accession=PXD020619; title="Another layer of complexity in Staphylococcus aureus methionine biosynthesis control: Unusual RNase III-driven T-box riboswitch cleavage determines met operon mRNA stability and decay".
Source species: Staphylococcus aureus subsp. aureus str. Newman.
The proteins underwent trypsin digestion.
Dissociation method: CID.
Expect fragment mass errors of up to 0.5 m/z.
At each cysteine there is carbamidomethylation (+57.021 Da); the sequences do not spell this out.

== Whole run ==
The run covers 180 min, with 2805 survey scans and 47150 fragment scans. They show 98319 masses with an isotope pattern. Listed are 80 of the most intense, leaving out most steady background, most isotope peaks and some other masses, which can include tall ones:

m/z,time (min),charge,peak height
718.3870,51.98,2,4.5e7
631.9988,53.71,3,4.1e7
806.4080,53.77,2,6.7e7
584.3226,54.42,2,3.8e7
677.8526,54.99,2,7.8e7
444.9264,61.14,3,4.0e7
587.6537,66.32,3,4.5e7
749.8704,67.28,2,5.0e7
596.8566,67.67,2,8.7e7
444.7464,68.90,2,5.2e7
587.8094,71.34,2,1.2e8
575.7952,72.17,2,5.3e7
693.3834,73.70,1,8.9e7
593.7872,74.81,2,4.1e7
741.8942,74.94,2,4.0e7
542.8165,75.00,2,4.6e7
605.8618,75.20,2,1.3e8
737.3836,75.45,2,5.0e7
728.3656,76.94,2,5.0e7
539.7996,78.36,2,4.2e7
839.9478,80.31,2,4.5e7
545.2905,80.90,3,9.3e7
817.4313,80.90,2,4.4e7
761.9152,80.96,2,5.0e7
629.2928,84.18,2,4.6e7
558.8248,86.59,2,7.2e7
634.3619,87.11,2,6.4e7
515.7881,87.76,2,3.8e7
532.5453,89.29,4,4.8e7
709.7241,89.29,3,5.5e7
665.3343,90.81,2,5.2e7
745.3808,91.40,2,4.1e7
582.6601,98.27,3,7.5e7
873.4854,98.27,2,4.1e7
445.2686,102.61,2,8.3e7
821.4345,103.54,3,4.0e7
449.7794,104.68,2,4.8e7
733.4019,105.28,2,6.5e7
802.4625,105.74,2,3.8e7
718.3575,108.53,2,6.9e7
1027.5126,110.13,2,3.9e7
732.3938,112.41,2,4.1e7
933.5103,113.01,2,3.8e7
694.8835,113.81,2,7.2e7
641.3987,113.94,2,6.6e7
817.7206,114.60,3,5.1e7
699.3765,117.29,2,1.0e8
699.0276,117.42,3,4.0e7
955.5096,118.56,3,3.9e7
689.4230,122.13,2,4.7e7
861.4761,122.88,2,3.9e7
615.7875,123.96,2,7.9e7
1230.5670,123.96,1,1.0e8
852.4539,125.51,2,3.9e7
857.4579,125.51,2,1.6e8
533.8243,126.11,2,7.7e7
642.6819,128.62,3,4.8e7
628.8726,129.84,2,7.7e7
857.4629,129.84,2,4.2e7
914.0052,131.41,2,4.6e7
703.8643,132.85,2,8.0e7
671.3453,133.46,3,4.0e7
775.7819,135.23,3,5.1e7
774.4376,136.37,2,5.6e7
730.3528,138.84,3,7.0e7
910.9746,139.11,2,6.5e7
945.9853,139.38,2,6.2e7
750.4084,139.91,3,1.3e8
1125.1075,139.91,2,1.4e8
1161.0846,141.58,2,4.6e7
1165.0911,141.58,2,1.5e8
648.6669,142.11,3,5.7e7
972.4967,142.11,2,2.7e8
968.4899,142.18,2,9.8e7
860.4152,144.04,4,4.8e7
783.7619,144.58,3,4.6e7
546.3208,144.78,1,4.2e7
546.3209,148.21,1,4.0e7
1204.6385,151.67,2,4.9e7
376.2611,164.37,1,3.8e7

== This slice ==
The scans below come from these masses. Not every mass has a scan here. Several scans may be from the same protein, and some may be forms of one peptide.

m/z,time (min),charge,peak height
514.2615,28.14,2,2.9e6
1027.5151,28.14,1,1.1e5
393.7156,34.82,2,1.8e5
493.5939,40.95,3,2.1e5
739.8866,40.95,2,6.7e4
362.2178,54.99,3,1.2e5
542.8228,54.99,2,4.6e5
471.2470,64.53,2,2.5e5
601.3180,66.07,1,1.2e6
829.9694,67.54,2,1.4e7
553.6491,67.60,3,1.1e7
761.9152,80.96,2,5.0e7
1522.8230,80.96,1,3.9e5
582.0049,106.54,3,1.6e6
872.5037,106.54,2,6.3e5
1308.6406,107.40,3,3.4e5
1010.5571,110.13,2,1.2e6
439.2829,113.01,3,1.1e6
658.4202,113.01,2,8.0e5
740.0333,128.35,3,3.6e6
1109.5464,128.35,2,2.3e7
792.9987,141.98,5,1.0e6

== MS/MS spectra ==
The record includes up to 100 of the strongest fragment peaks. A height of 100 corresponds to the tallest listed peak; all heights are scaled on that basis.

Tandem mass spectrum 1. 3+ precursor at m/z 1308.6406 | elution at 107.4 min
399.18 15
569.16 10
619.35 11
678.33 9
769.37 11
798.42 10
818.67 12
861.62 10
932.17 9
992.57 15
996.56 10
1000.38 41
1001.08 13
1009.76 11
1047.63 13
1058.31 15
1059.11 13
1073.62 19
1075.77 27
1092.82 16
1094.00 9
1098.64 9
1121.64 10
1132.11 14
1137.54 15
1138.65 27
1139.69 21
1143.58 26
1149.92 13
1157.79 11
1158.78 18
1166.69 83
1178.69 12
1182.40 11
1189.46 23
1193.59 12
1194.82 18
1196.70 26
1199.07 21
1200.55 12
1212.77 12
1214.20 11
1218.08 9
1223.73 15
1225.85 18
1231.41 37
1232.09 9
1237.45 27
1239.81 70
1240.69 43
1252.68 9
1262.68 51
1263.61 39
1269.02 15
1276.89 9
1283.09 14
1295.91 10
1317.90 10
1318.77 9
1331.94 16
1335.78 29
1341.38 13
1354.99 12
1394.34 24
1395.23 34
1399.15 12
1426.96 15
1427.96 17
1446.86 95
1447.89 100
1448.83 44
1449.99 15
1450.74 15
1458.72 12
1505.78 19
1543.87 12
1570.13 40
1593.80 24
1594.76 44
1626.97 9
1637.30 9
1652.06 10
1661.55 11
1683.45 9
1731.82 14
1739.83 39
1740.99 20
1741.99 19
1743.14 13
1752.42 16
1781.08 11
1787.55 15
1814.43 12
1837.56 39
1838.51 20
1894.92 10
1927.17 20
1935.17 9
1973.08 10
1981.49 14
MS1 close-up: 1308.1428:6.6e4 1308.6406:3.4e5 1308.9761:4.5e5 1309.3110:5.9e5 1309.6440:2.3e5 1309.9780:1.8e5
Matched peaks: 1262.68 y11, 1446.86 y13 +PS, 1593.80 y14 +F, 1189.46 y21 2+, 1394.34 y25 2+, 1570.13 y28 2+ +SK(+8)Q, 1009.76 b9, 1137.54 b10 +Q, 1335.78 b12 +PT, 1000.38 b18 2+, 1092.82 b20 2+ +NA, 1239.81 b22 2+ +FF, 1331.94 b24 2+ +PS, 769.37 b7-NH3, 992.57 b9-NH3, 1263.61 y11 M+1, 1447.89 y13 M+1
Likeliest peptide: SQDVNELSK(+8)QPTPDK(+8)AEDNAFFPSPYSLSQYTAPK(+8)
ID confidence: 90%
Source protein: Protein/nucleic acid deglycase HchA (hchA, A6QEK3)

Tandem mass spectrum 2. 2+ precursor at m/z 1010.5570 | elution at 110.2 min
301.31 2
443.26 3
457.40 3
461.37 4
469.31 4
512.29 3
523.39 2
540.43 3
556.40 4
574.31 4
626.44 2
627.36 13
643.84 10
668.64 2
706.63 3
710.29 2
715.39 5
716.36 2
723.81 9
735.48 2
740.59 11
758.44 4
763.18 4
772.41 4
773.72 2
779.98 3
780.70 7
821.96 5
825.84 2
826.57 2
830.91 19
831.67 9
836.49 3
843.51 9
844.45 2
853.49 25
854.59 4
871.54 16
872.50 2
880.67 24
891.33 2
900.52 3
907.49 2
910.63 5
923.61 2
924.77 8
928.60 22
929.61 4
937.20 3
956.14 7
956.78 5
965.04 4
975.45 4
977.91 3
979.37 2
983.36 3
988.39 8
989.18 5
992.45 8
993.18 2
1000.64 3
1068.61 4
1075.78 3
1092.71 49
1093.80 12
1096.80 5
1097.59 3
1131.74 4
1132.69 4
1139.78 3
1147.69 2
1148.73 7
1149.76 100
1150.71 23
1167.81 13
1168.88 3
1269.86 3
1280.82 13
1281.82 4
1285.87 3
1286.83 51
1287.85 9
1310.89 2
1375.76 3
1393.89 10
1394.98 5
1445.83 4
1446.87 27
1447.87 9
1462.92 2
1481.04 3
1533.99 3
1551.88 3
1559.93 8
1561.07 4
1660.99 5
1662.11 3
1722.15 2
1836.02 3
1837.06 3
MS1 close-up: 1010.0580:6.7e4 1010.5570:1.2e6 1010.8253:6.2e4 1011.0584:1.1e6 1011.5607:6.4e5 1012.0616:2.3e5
Matched peaks: 469.31 y4, 540.43 y5 +A, 627.36 y6 +S, 740.59 y7 +L, 924.77 y9 +AL, 1092.71 y11 +PA, 1149.76 y12 +G, 1286.83 y13 +H, 643.84 y13 2+, 1446.87 y14 +C, 723.81 y14 2+, 1559.93 y15 +L, 780.70 y15 2+, 1660.99 y16 +T, 830.91 y16 2+, 880.67 y17 2+ +V, 937.20 y18 2+ +I, 461.37 b4, 871.54 b7 +LCH, 928.60 b8 +G, 1096.80 b10 +PA, 1167.81 b11 +A, 1280.82 b12 +L, 1393.89 b13 +L, 1481.04 b14 +S, 1551.88 b15 +A, 1722.15 b17 +GI, 1836.02 b18 +N, 523.39 y5-NH3, 1075.78 y11-NH3, 1131.74 y12-H2O, 1132.69 y12-NH3, 1269.86 y13-NH3, 556.40 b5-H2O, 910.63 b8-H2O, 1375.76 b13-H2O, 1462.92 b14-H2O, 1533.99 b15-H2O, 843.51 a7, 900.52 a8, 853.49 b7-H2O or y8, 872.50 b7 M+1, 929.61 b8 M+1, 1093.80 y11 M+1, 1150.71 y12 M+1, 1168.88 b11 M+1, 1281.82 b12 M+1, 1287.85 y13 M+1, 1394.98 b13 M+1, 1447.87 y14 M+1, 1561.07 y15 M+1, 1662.11 y16 M+1, 1837.06 b18 M+1
Likeliest peptide: FIVTLCHGPAALLSAGINR(+10)
ID confidence: 50%
Other possibilities: FIVTLCHGPAALLSAGLNR(+10) (confidence 50%)
Leucine and isoleucine cannot be told apart here.
Source protein: Protein/nucleic acid deglycase HchA (hchA, A6QEK3)

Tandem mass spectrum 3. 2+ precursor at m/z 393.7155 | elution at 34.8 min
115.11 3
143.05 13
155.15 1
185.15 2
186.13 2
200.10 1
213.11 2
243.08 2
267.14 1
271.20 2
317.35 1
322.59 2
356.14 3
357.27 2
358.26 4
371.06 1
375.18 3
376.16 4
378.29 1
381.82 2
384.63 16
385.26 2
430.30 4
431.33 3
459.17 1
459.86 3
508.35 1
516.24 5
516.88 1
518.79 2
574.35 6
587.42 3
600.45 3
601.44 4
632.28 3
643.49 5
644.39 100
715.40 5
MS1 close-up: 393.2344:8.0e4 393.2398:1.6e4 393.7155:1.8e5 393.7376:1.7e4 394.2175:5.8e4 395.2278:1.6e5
Matched peaks: 155.15 y1 +K(+8), 516.24 y4 +DFV, 587.42 y5 +A, 644.39 y6 +G, 322.59 y6 2+, 715.40 y7 +A, 143.05 b2 +AA, 632.28 b7, 115.11 a2, 384.63 prec-H2O 2+
Likeliest peptide: AAGADFVK(+8)
ID confidence: 99%
Source protein: Deoxyribose-phosphate aldolase 1 (deoC1, P61108)

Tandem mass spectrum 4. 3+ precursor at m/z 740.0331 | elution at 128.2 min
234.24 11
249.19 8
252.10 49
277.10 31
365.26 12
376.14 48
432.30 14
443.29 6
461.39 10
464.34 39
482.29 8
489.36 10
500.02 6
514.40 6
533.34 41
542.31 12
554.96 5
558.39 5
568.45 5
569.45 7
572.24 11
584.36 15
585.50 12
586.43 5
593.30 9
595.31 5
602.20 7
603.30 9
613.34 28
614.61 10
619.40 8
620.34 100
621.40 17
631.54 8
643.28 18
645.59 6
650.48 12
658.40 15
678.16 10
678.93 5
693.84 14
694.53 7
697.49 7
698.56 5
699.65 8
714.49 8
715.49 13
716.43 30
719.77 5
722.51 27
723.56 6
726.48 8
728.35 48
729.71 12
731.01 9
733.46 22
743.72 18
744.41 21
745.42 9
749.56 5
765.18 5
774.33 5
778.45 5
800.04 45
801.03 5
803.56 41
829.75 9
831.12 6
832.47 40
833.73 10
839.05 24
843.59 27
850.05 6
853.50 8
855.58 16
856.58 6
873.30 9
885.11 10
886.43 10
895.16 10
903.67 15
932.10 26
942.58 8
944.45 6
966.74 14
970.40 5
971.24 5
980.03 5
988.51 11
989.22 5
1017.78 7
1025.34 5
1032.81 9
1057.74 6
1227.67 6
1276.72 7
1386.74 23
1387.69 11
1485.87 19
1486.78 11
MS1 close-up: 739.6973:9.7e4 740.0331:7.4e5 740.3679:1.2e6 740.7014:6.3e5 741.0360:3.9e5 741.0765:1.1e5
Matched peaks: 432.30 y3 +YNK(+8), 533.34 y4 +T, 620.34 y5 +S, 733.46 y6 +I, 832.47 y7 +V, 903.67 y8 +A, 1276.72 y11 +EDE, 803.56 y14 2+ +MPT, 839.05 y15 2+ +A, 932.10 y16 2+ +W, 988.51 y17 2+ +L, 542.31 b4, 613.34 b5 +A, 744.41 b6 +M, 942.58 b8 +PT, 658.40 b11 2+ +EDE, 1386.74 b12 +A, 693.84 b12 2+, 1485.87 b13 +V, 743.72 b13 2+, 800.04 b14 2+ +I, 843.59 b15 2+ +S, 1032.81 b18 2+ +TYN, 603.30 y5-NH3, 715.49 y6-H2O, 595.31 b5-H2O, 726.48 b6-H2O, 885.11 b16-H2O 2+, 966.74 b17-H2O 2+, 716.43 y6-NH3 or a6, 621.40 y5 M+1, 745.42 b6 M+1, 1387.69 b12 M+1, 1486.78 b13 M+1
Likeliest peptide: LELWAMPTEDEAVISTYNK(+8)
ID confidence: 99%
Source protein: Protein/nucleic acid deglycase HchA (hchA, A6QEK3)

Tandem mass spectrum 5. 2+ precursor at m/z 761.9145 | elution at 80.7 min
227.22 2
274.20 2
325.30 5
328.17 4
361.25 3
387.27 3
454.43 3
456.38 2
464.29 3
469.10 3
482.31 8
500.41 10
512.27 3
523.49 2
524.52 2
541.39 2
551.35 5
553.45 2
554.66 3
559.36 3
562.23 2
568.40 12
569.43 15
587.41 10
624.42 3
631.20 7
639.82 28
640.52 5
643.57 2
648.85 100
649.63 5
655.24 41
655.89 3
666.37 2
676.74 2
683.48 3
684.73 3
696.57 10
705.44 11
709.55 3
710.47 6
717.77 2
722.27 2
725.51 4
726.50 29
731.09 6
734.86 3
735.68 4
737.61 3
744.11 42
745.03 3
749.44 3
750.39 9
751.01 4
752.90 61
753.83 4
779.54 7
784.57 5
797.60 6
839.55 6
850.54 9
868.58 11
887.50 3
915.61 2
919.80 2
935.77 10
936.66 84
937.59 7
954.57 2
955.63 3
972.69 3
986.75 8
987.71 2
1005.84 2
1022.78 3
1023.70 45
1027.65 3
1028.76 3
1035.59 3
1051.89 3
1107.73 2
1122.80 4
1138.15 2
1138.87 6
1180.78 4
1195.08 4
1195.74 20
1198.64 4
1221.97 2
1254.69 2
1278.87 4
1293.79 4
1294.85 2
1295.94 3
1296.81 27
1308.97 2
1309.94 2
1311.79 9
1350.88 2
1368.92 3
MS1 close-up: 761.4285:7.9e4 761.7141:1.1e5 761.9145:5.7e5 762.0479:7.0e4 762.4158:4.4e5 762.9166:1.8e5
Matched peaks: 325.30 y3 +LGK(+8), 454.43 y4 +E, 568.40 y5 +N, 726.50 y7 +AS, 839.55 y8 +L, 936.66 y9 +P, 1023.70 y10 +S, 1195.74 y12 +GD, 1296.81 y13 +T, 648.85 y13 2+, 705.44 y14 2+ +L, 227.22 b2 +LL, 500.41 b5 +TGD, 587.41 b6 +S, 797.60 b8 +PL, 868.58 b9 +A, 955.63 b10 +S, 1198.64 b12 +NE, 1311.79 b13 +L, 1368.92 b14 +G, 551.35 y5-NH3, 709.55 y7-NH3, 696.57 y14-H2O 2+, 482.31 b5-H2O, 569.43 b6-H2O, 666.37 b7-H2O, 779.54 b8-H2O, 850.54 b9-H2O, 1180.78 b12-H2O, 1293.79 b13-H2O, 1350.88 b14-H2O, 559.36 a6, 752.90 prec-H2O 2+
Likeliest peptide: LLTGDSPLASNELGK(+8)
ID confidence: 99%
Source protein: Protein/nucleic acid deglycase HchA (hchA, A6QEK3)

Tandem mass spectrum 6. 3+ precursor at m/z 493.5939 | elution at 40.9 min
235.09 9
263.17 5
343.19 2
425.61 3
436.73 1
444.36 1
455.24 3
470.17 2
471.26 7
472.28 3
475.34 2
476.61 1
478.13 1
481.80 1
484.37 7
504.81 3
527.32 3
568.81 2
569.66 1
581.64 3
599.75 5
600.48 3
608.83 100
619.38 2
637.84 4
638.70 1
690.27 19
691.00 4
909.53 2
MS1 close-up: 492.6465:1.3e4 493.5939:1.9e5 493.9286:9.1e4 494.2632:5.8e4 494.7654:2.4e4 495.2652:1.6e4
Matched peaks: 471.26 y4, 527.32 y9 2+, 608.83 y10 2+ +Y, 690.27 y11 2+ +Y, 263.17 b2 +VY, 909.53 b7, 455.24 b7 2+, 504.81 b8 2+ +V, 599.75 y10-H2O 2+, 235.09 a2
Likeliest peptide: VYYR(+10)PGYVQTGR(+10)
ID confidence: 99%
Source protein: Peptidase M20 dimerisation domain-containing protein (NWMN_0047, A0A0H3K5J0)

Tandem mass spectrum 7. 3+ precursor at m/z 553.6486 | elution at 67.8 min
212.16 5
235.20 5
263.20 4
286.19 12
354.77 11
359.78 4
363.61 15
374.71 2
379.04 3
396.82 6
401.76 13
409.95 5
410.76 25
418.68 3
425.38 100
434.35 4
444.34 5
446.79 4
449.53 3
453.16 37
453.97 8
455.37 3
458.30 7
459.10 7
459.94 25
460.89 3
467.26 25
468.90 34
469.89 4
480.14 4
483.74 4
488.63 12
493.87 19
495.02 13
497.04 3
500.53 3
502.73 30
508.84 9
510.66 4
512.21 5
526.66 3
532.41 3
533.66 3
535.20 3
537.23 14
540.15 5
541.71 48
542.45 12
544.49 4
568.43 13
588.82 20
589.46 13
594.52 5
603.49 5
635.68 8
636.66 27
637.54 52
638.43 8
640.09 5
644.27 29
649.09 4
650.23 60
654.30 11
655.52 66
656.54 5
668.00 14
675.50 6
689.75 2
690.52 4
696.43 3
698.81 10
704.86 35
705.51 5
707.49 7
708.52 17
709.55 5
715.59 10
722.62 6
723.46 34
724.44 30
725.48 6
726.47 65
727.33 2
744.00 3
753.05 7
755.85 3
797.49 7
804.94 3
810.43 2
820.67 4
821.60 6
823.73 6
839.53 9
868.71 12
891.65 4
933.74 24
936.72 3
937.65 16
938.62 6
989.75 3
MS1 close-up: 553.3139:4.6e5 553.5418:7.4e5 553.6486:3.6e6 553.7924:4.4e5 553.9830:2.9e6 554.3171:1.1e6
Relative to scan 5, the neutral mass is about 136.11 Da heavier. Recurring here: scan 5's y5, y7, y8 and y9. Moved by the same mass: that scan's b5 to 636.66 (b6 here), b6 to 723.46 (b7 here), b8 to 933.74 (b9 here).
Matched peaks: 568.43 y5, 655.52 y6 +S, 726.47 y7 +A, 839.53 y8 +L, 936.72 y9 +P, 468.90 y9 2+, 636.66 b6, 723.46 b7 +S, 820.67 b8 +P, 410.76 b8 2+, 933.74 b9 +L, 467.26 b9 2+, 668.00 b13 2+, 708.52 y7-H2O, 459.94 y9-H2O 2+, 589.46 y12-H2O 2+, 715.59 b14-H2O 2+, 656.54 y6 M+1, 727.33 y7 M+1
Likeliest peptide: K(+8)LLTGDSPLASNELGK(+8)
ID confidence: 99%
Source protein: Protein/nucleic acid deglycase HchA (hchA, A6QEK3)

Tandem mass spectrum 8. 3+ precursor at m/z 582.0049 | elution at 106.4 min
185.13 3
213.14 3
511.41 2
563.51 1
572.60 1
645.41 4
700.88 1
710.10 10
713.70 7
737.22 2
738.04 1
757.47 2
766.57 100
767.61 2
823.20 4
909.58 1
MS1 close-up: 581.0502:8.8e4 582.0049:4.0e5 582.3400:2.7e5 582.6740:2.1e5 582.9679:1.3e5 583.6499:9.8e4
Matched peaks: 645.41 y11 2+, 710.10 y12 2+ +E, 766.57 y13 2+ +I, 511.41 y13 3+, 823.20 y14 2+ +I, 213.14 b2 +VI, 185.13 a2
Likeliest peptide: VIIETVLLDHDEIVK(+8)
ID confidence: 90%
Source protein: Deoxyribose-phosphate aldolase 1 (deoC1, P61108) (or a close relative)

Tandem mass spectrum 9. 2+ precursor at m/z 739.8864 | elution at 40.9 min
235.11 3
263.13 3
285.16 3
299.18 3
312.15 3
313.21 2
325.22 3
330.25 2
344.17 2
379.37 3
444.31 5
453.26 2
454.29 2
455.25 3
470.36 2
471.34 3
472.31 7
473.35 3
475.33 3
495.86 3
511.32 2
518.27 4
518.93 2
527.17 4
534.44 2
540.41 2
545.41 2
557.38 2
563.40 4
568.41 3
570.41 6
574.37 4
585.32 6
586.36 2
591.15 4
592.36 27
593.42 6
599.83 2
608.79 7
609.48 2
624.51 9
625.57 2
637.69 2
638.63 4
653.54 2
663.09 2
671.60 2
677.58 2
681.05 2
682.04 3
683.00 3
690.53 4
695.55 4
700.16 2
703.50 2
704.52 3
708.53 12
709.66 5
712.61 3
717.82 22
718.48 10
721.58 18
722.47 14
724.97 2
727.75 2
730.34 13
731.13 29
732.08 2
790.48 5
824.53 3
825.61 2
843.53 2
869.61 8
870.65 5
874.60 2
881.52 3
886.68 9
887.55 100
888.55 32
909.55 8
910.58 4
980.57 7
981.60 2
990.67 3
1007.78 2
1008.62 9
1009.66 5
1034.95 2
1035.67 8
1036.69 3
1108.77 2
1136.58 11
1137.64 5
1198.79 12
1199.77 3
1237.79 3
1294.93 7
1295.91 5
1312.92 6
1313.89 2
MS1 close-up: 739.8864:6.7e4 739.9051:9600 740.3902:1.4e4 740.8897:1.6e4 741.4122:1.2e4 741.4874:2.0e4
The same neutral mass as scan 6, at another charge and at about the same time. The peaks in common include scan 6's b2, b7 and y4.
Matched peaks: 471.34 y4, 570.41 y5 +V, 790.48 y7 +GY, 887.55 y8 +P, 263.13 b2 +VY, 592.36 b4 +YR(+10), 909.55 b7 +PGY, 1008.62 b8 +V, 1136.58 b9 +Q, 1237.79 b10 +T, 325.22 y3-H2O, 869.61 y8-H2O, 1035.67 y9-H2O, 1198.79 y10-H2O, 574.37 b4-H2O, 990.67 b8-H2O, 718.48 a6, 881.52 a7, 980.57 a8, 731.13 prec-H2O 2+, 593.42 b4 M+1, 870.65 y8-H2O M+1, 888.55 y8 M+1, 910.58 b7 M+1, 1009.66 b8 M+1, 1137.64 b9 M+1
Likeliest peptide: VYYR(+10)PGYVQTGR(+10)
ID confidence: 99%
Source protein: Peptidase M20 dimerisation domain-containing protein (NWMN_0047, A0A0H3K5J0)

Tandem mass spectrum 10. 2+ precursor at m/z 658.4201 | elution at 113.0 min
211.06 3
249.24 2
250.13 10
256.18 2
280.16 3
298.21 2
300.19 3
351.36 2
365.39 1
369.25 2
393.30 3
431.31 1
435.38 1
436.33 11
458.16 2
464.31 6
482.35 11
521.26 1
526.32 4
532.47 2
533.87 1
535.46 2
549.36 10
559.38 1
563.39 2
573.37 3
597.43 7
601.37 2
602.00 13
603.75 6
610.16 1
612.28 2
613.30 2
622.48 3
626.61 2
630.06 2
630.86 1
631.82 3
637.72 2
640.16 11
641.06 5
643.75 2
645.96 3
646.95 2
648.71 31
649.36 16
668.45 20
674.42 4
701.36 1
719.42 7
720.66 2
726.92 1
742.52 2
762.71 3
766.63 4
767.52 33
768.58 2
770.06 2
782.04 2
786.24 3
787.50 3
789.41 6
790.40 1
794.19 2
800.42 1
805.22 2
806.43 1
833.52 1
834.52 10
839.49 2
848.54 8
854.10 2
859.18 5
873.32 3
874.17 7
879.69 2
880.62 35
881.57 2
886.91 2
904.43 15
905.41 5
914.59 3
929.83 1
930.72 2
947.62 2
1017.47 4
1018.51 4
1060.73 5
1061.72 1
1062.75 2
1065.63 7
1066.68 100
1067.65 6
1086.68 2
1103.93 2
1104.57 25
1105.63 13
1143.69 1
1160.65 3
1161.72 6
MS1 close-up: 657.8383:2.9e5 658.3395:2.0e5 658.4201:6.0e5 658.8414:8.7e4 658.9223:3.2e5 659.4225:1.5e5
Matched peaks: 482.35 y4, 597.43 y5 +D, 668.45 y6 +A, 767.52 y7 +V, 880.62 y8 +L, 1066.68 y9 +W, 602.00 y10 2+ +K(+8), 250.13 b2 +LK(+8), 436.33 b3 +W, 549.36 b4 +L, 719.42 b6 +VA, 834.52 b7 +D, 947.62 b8 +L, 1060.73 b9 +L, 1161.72 b10 +T, 464.31 y4-H2O, 532.47 b4-NH3, 649.36 prec-H2O 2+, 768.58 y7 M+1, 881.57 y8 M+1, 1061.72 b9 M+1, 1067.65 y9 M+1
Likeliest peptide: LK(+8)WLVADLLTK(+8)
ID confidence: 99%
Source protein: Protein/nucleic acid deglycase HchA (hchA, A6QEK3)

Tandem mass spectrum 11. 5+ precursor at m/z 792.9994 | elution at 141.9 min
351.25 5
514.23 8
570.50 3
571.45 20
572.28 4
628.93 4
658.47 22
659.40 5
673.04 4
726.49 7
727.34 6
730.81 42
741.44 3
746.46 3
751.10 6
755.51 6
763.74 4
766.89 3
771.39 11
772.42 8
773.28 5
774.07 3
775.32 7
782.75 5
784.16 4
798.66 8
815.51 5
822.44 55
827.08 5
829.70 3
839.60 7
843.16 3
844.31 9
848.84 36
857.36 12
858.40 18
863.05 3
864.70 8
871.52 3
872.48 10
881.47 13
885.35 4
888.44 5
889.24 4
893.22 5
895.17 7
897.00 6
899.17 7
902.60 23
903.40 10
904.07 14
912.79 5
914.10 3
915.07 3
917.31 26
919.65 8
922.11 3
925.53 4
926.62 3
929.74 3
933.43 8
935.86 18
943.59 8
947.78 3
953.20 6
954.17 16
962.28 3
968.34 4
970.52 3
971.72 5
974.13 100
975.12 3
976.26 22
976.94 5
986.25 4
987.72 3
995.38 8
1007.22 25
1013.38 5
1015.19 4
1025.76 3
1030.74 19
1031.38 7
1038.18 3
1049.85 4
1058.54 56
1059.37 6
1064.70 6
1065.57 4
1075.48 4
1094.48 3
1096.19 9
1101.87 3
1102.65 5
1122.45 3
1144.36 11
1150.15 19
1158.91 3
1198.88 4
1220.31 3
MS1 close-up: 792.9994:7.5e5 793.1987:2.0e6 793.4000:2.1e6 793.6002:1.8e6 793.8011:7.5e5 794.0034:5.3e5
Matched peaks: 351.25 y3 +PVK(+8), 571.45 y5 +GY, 658.47 y6 +S, 771.39 y7 +L, 943.59 y9 +AT, 954.17 y18 2+, 775.32 b7, 872.48 b8 +P, 902.60 b24 3+, 935.86 b25 3+ +V, 974.13 b26 3+ +D, 1007.22 b27 3+ +V, 1030.74 y28 3+ or b28 3+, 572.28 y5 M+1, 659.40 y6 M+1
Likeliest peptide: MFSTGNHPVEMLLPLHHLMEAGFDVDVATLSGYPVK(+8)
ID confidence: 99%
Source protein: Protein/nucleic acid deglycase HchA (hchA, A6QEK3)

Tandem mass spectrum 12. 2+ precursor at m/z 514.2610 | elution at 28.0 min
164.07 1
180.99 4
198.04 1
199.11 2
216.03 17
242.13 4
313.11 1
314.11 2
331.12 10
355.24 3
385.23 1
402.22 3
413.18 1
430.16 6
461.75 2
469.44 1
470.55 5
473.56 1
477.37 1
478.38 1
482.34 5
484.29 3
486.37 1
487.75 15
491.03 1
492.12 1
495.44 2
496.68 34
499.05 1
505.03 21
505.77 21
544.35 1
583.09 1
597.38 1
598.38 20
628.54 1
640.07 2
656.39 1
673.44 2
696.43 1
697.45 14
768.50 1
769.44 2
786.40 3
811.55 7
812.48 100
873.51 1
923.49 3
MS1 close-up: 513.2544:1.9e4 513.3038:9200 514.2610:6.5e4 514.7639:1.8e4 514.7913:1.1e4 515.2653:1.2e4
Matched peaks: 242.13 y2 +SK(+8), 355.24 y3 +L, 484.29 y4 +E, 598.38 y5 +N, 697.45 y6 +V, 812.48 y7 +D, 216.03 b2 +SQ, 331.12 b3 +D, 430.16 b4 +V, 786.40 b7 +NEL, 923.49 y8-NH3, 461.75 y8-H2O 2+, 199.11 b2-NH3, 769.44 b7-NH3, 402.22 a4, 505.03 prec-H2O 2+
Likeliest peptide: SQDVNELSK(+8)
ID confidence: 99%
Source protein: Protein/nucleic acid deglycase HchA (hchA, A6QEK3)

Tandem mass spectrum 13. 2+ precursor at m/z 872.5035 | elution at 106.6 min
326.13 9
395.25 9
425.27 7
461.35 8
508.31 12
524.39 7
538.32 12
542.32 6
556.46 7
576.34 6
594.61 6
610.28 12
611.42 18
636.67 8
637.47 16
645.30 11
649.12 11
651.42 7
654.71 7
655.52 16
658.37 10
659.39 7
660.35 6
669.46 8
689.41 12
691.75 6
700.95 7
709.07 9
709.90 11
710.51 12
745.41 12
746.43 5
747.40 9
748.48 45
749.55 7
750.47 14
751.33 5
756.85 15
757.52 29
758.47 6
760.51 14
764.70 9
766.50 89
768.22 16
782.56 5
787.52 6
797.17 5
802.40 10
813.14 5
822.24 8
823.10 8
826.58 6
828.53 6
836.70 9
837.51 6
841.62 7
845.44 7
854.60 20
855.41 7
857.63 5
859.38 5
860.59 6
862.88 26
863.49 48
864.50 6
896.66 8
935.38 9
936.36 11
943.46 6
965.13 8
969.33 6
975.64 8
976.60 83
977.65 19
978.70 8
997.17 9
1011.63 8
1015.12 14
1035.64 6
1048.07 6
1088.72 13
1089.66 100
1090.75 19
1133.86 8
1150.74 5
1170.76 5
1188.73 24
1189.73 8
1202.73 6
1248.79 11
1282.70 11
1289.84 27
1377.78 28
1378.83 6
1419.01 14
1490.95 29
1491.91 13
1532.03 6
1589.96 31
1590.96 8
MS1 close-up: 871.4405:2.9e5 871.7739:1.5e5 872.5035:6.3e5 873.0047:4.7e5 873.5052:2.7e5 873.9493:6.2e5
Matched peaks: 611.42 y5, 748.48 y6 +H, 863.49 y7 +D, 976.60 y8 +L, 1089.66 y9 +L, 1188.73 y10 +V, 1289.84 y11 +T, 709.90 y12 2+ +E, 1532.03 y13 +I, 766.50 y13 2+, 556.46 b5, 655.52 b6 +V, 1133.86 b10, 1248.79 b11 +D, 1377.78 b12 +E, 689.41 b12 2+, 1490.95 b13 +I, 1589.96 b14 +V, 845.44 y7-H2O, 1170.76 y10-H2O, 538.32 b5-H2O, 637.47 b6-H2O, 750.47 b7-H2O, 749.55 y6 M+1, 751.33 b7-H2O M+1, 864.50 y7 M+1, 977.65 y8 M+1, 1090.75 y9 M+1, 1189.73 y10 M+1, 1378.83 b12 M+1, 1491.91 b13 M+1, 1590.96 b14 M+1
Likeliest peptide: VIIETVLLDHDEIVK(+8)
ID confidence: 99%
Source protein: Deoxyribose-phosphate aldolase 1 (deoC1, P61108) (or a close relative)

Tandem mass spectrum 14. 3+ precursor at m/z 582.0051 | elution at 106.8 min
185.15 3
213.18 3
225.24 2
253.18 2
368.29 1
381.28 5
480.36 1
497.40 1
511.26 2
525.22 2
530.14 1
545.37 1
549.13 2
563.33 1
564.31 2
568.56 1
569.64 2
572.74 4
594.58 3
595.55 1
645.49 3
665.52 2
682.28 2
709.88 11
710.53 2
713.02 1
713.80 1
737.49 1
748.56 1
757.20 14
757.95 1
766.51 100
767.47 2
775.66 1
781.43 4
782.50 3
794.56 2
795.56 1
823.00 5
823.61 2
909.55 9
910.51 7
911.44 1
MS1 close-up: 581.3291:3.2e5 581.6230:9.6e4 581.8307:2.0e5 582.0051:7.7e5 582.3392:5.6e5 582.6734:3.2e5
Same precursor as scan 8 and at about the same time. The peaks in common include that scan's b2, y11 2+, y12 2+, y13 2+ and y14 2+.
Matched peaks: 645.49 y11 2+, 709.88 y12 2+ +E, 766.51 y13 2+ +I, 823.00 y14 2+ +I, 213.18 b2 +VI, 757.20 y13-H2O 2+, 185.15 a2
Likeliest peptide: VIIETVLLDHDEIVK(+8)
ID confidence: 99%
Source protein: Deoxyribose-phosphate aldolase 1 (deoC1, P61108) (or a close relative)

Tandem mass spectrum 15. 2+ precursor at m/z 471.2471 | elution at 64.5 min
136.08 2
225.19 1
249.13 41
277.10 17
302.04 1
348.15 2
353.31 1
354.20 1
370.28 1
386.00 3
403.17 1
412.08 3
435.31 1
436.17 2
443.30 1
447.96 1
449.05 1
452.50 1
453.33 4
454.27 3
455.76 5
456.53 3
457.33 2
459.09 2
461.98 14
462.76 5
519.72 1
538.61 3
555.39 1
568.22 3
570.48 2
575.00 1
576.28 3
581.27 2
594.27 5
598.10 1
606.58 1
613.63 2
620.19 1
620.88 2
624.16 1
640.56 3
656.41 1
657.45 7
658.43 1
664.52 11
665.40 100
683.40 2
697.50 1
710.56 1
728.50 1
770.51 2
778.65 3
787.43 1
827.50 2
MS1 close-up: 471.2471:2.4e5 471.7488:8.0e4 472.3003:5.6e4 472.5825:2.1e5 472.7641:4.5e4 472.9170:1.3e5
Matched peaks: 594.27 y4, 665.40 y5 +A, 277.10 b2 +YI, 576.28 y4-H2O, 249.13 a2, 461.98 prec-H2O 2+
Likeliest peptide: YIAEFYK(+8)
ID confidence: 99%
Source protein: Peptidase M20 dimerisation domain-containing protein (NWMN_0047, A0A0H3K5J0)

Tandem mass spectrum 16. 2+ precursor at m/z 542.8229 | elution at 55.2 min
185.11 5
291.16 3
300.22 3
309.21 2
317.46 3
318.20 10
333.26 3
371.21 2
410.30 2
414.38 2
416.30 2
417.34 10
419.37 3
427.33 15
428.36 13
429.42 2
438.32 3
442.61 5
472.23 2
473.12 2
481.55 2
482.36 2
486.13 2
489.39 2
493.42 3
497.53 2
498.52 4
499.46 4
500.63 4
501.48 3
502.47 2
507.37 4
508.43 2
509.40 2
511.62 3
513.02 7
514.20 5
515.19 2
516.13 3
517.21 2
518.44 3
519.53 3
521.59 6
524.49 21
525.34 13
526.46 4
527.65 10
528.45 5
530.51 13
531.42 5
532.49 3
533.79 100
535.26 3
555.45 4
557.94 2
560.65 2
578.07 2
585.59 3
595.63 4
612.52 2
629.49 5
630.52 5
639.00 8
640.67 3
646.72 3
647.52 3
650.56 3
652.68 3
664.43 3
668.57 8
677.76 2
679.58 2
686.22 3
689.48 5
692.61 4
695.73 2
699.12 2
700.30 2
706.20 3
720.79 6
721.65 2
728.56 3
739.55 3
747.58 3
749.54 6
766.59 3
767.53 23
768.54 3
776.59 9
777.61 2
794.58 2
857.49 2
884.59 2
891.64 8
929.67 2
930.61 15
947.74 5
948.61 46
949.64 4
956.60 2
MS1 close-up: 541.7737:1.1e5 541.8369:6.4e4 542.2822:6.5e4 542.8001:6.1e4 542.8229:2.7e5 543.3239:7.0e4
Matched peaks: 318.20 y2 +YK(+8), 417.34 y3 +V, 530.51 y4 +I, 629.49 y5 +V, 776.59 y6 +F, 891.64 y7 +D, 948.61 y8 +G, 309.21 b3 +K(+8)GD, 555.45 b5 +FV, 668.57 b6 +I, 767.53 b7 +V, 930.61 b8 +Y, 300.22 y2-H2O, 291.16 b3-H2O, 438.32 b4-H2O, 749.54 b7-H2O, 533.79 prec-H2O 2+, 531.42 y4 M+1, 768.54 b7 M+1, 777.61 y6 M+1, 949.64 y8 M+1
Likeliest peptide: K(+8)GDFVIVYK(+8)
ID confidence: 99%
Source protein: Uncharacterized protein (NWMN_2283, A0A0H3KA78)

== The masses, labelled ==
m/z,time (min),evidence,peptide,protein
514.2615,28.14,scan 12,SQDVNELSK(+8),hchA
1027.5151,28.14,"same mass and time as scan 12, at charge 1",SQDVNELSK(+8),hchA
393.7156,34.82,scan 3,AAGADFVK(+8),deoC1
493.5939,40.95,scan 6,VYYR(+10)PGYVQTGR(+10),Peptidase M20 dimerisation domain-containing protein (A0A0H3K5J0)
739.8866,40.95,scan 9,VYYR(+10)PGYVQTGR(+10),Peptidase M20 dimerisation domain-containing protein (A0A0H3K5J0)
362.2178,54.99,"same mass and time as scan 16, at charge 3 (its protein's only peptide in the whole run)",K(+8)GDFVIVYK(+8),Uncharacterized protein (A0A0H3KA78) (rests on one peptide)
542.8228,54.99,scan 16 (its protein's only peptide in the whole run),K(+8)GDFVIVYK(+8),Uncharacterized protein (A0A0H3KA78) (rests on one peptide)
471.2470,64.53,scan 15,YIAEFYK(+8),Peptidase M20 dimerisation domain-containing protein (A0A0H3K5J0)
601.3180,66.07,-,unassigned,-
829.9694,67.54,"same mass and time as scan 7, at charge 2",K(+8)LLTGDSPLASNELGK(+8),hchA
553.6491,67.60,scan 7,K(+8)LLTGDSPLASNELGK(+8),hchA
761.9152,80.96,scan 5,LLTGDSPLASNELGK(+8),hchA
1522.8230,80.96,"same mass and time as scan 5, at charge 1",LLTGDSPLASNELGK(+8),hchA
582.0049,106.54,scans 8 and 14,VIIETVLLDHDEIVK(+8),deoC1 (or a close relative)
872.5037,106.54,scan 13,VIIETVLLDHDEIVK(+8),deoC1 (or a close relative)
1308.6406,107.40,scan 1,SQDVNELSK(+8)QPTPDK(+8)AEDNAFFPSPYSLSQYTAPK(+8),hchA
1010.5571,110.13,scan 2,FIVTLCHGPAALLSAGINR(+10) (I or L uncertain),hchA
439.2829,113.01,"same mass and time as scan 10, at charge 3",LK(+8)WLVADLLTK(+8),hchA
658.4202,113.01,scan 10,LK(+8)WLVADLLTK(+8),hchA
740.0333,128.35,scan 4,LELWAMPTEDEAVISTYNK(+8),hchA
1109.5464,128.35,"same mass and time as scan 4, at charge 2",LELWAMPTEDEAVISTYNK(+8),hchA
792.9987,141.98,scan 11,MFSTGNHPVEMLLPLHHLMEAGFDVDVATLSGYPVK(+8),hchA

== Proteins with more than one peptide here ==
- Scans 1, 2, 4, 5, 7, 10, 11 and 12: 8 peptides of Protein/nucleic acid deglycase HchA (hchA, A6QEK3). These scans cover residues 2-36, 72-126, 185-203, 235-245 and 264-279 of its 292 residues.
- Scans 3, 8, 13 and 14: 2 peptides of Deoxyribose-phosphate aldolase 1 (deoC1, P61108). These scans cover residues 123-137 and 144-151 of its 220 residues. 1 of the peptides could also come from a close relative.
- Scans 6, 9 and 15: 2 peptides of Peptidase M20 dimerisation domain-containing protein (NWMN_0047, A0A0H3K5J0). These scans cover residues 42-48 and 177-188 of its 395 residues.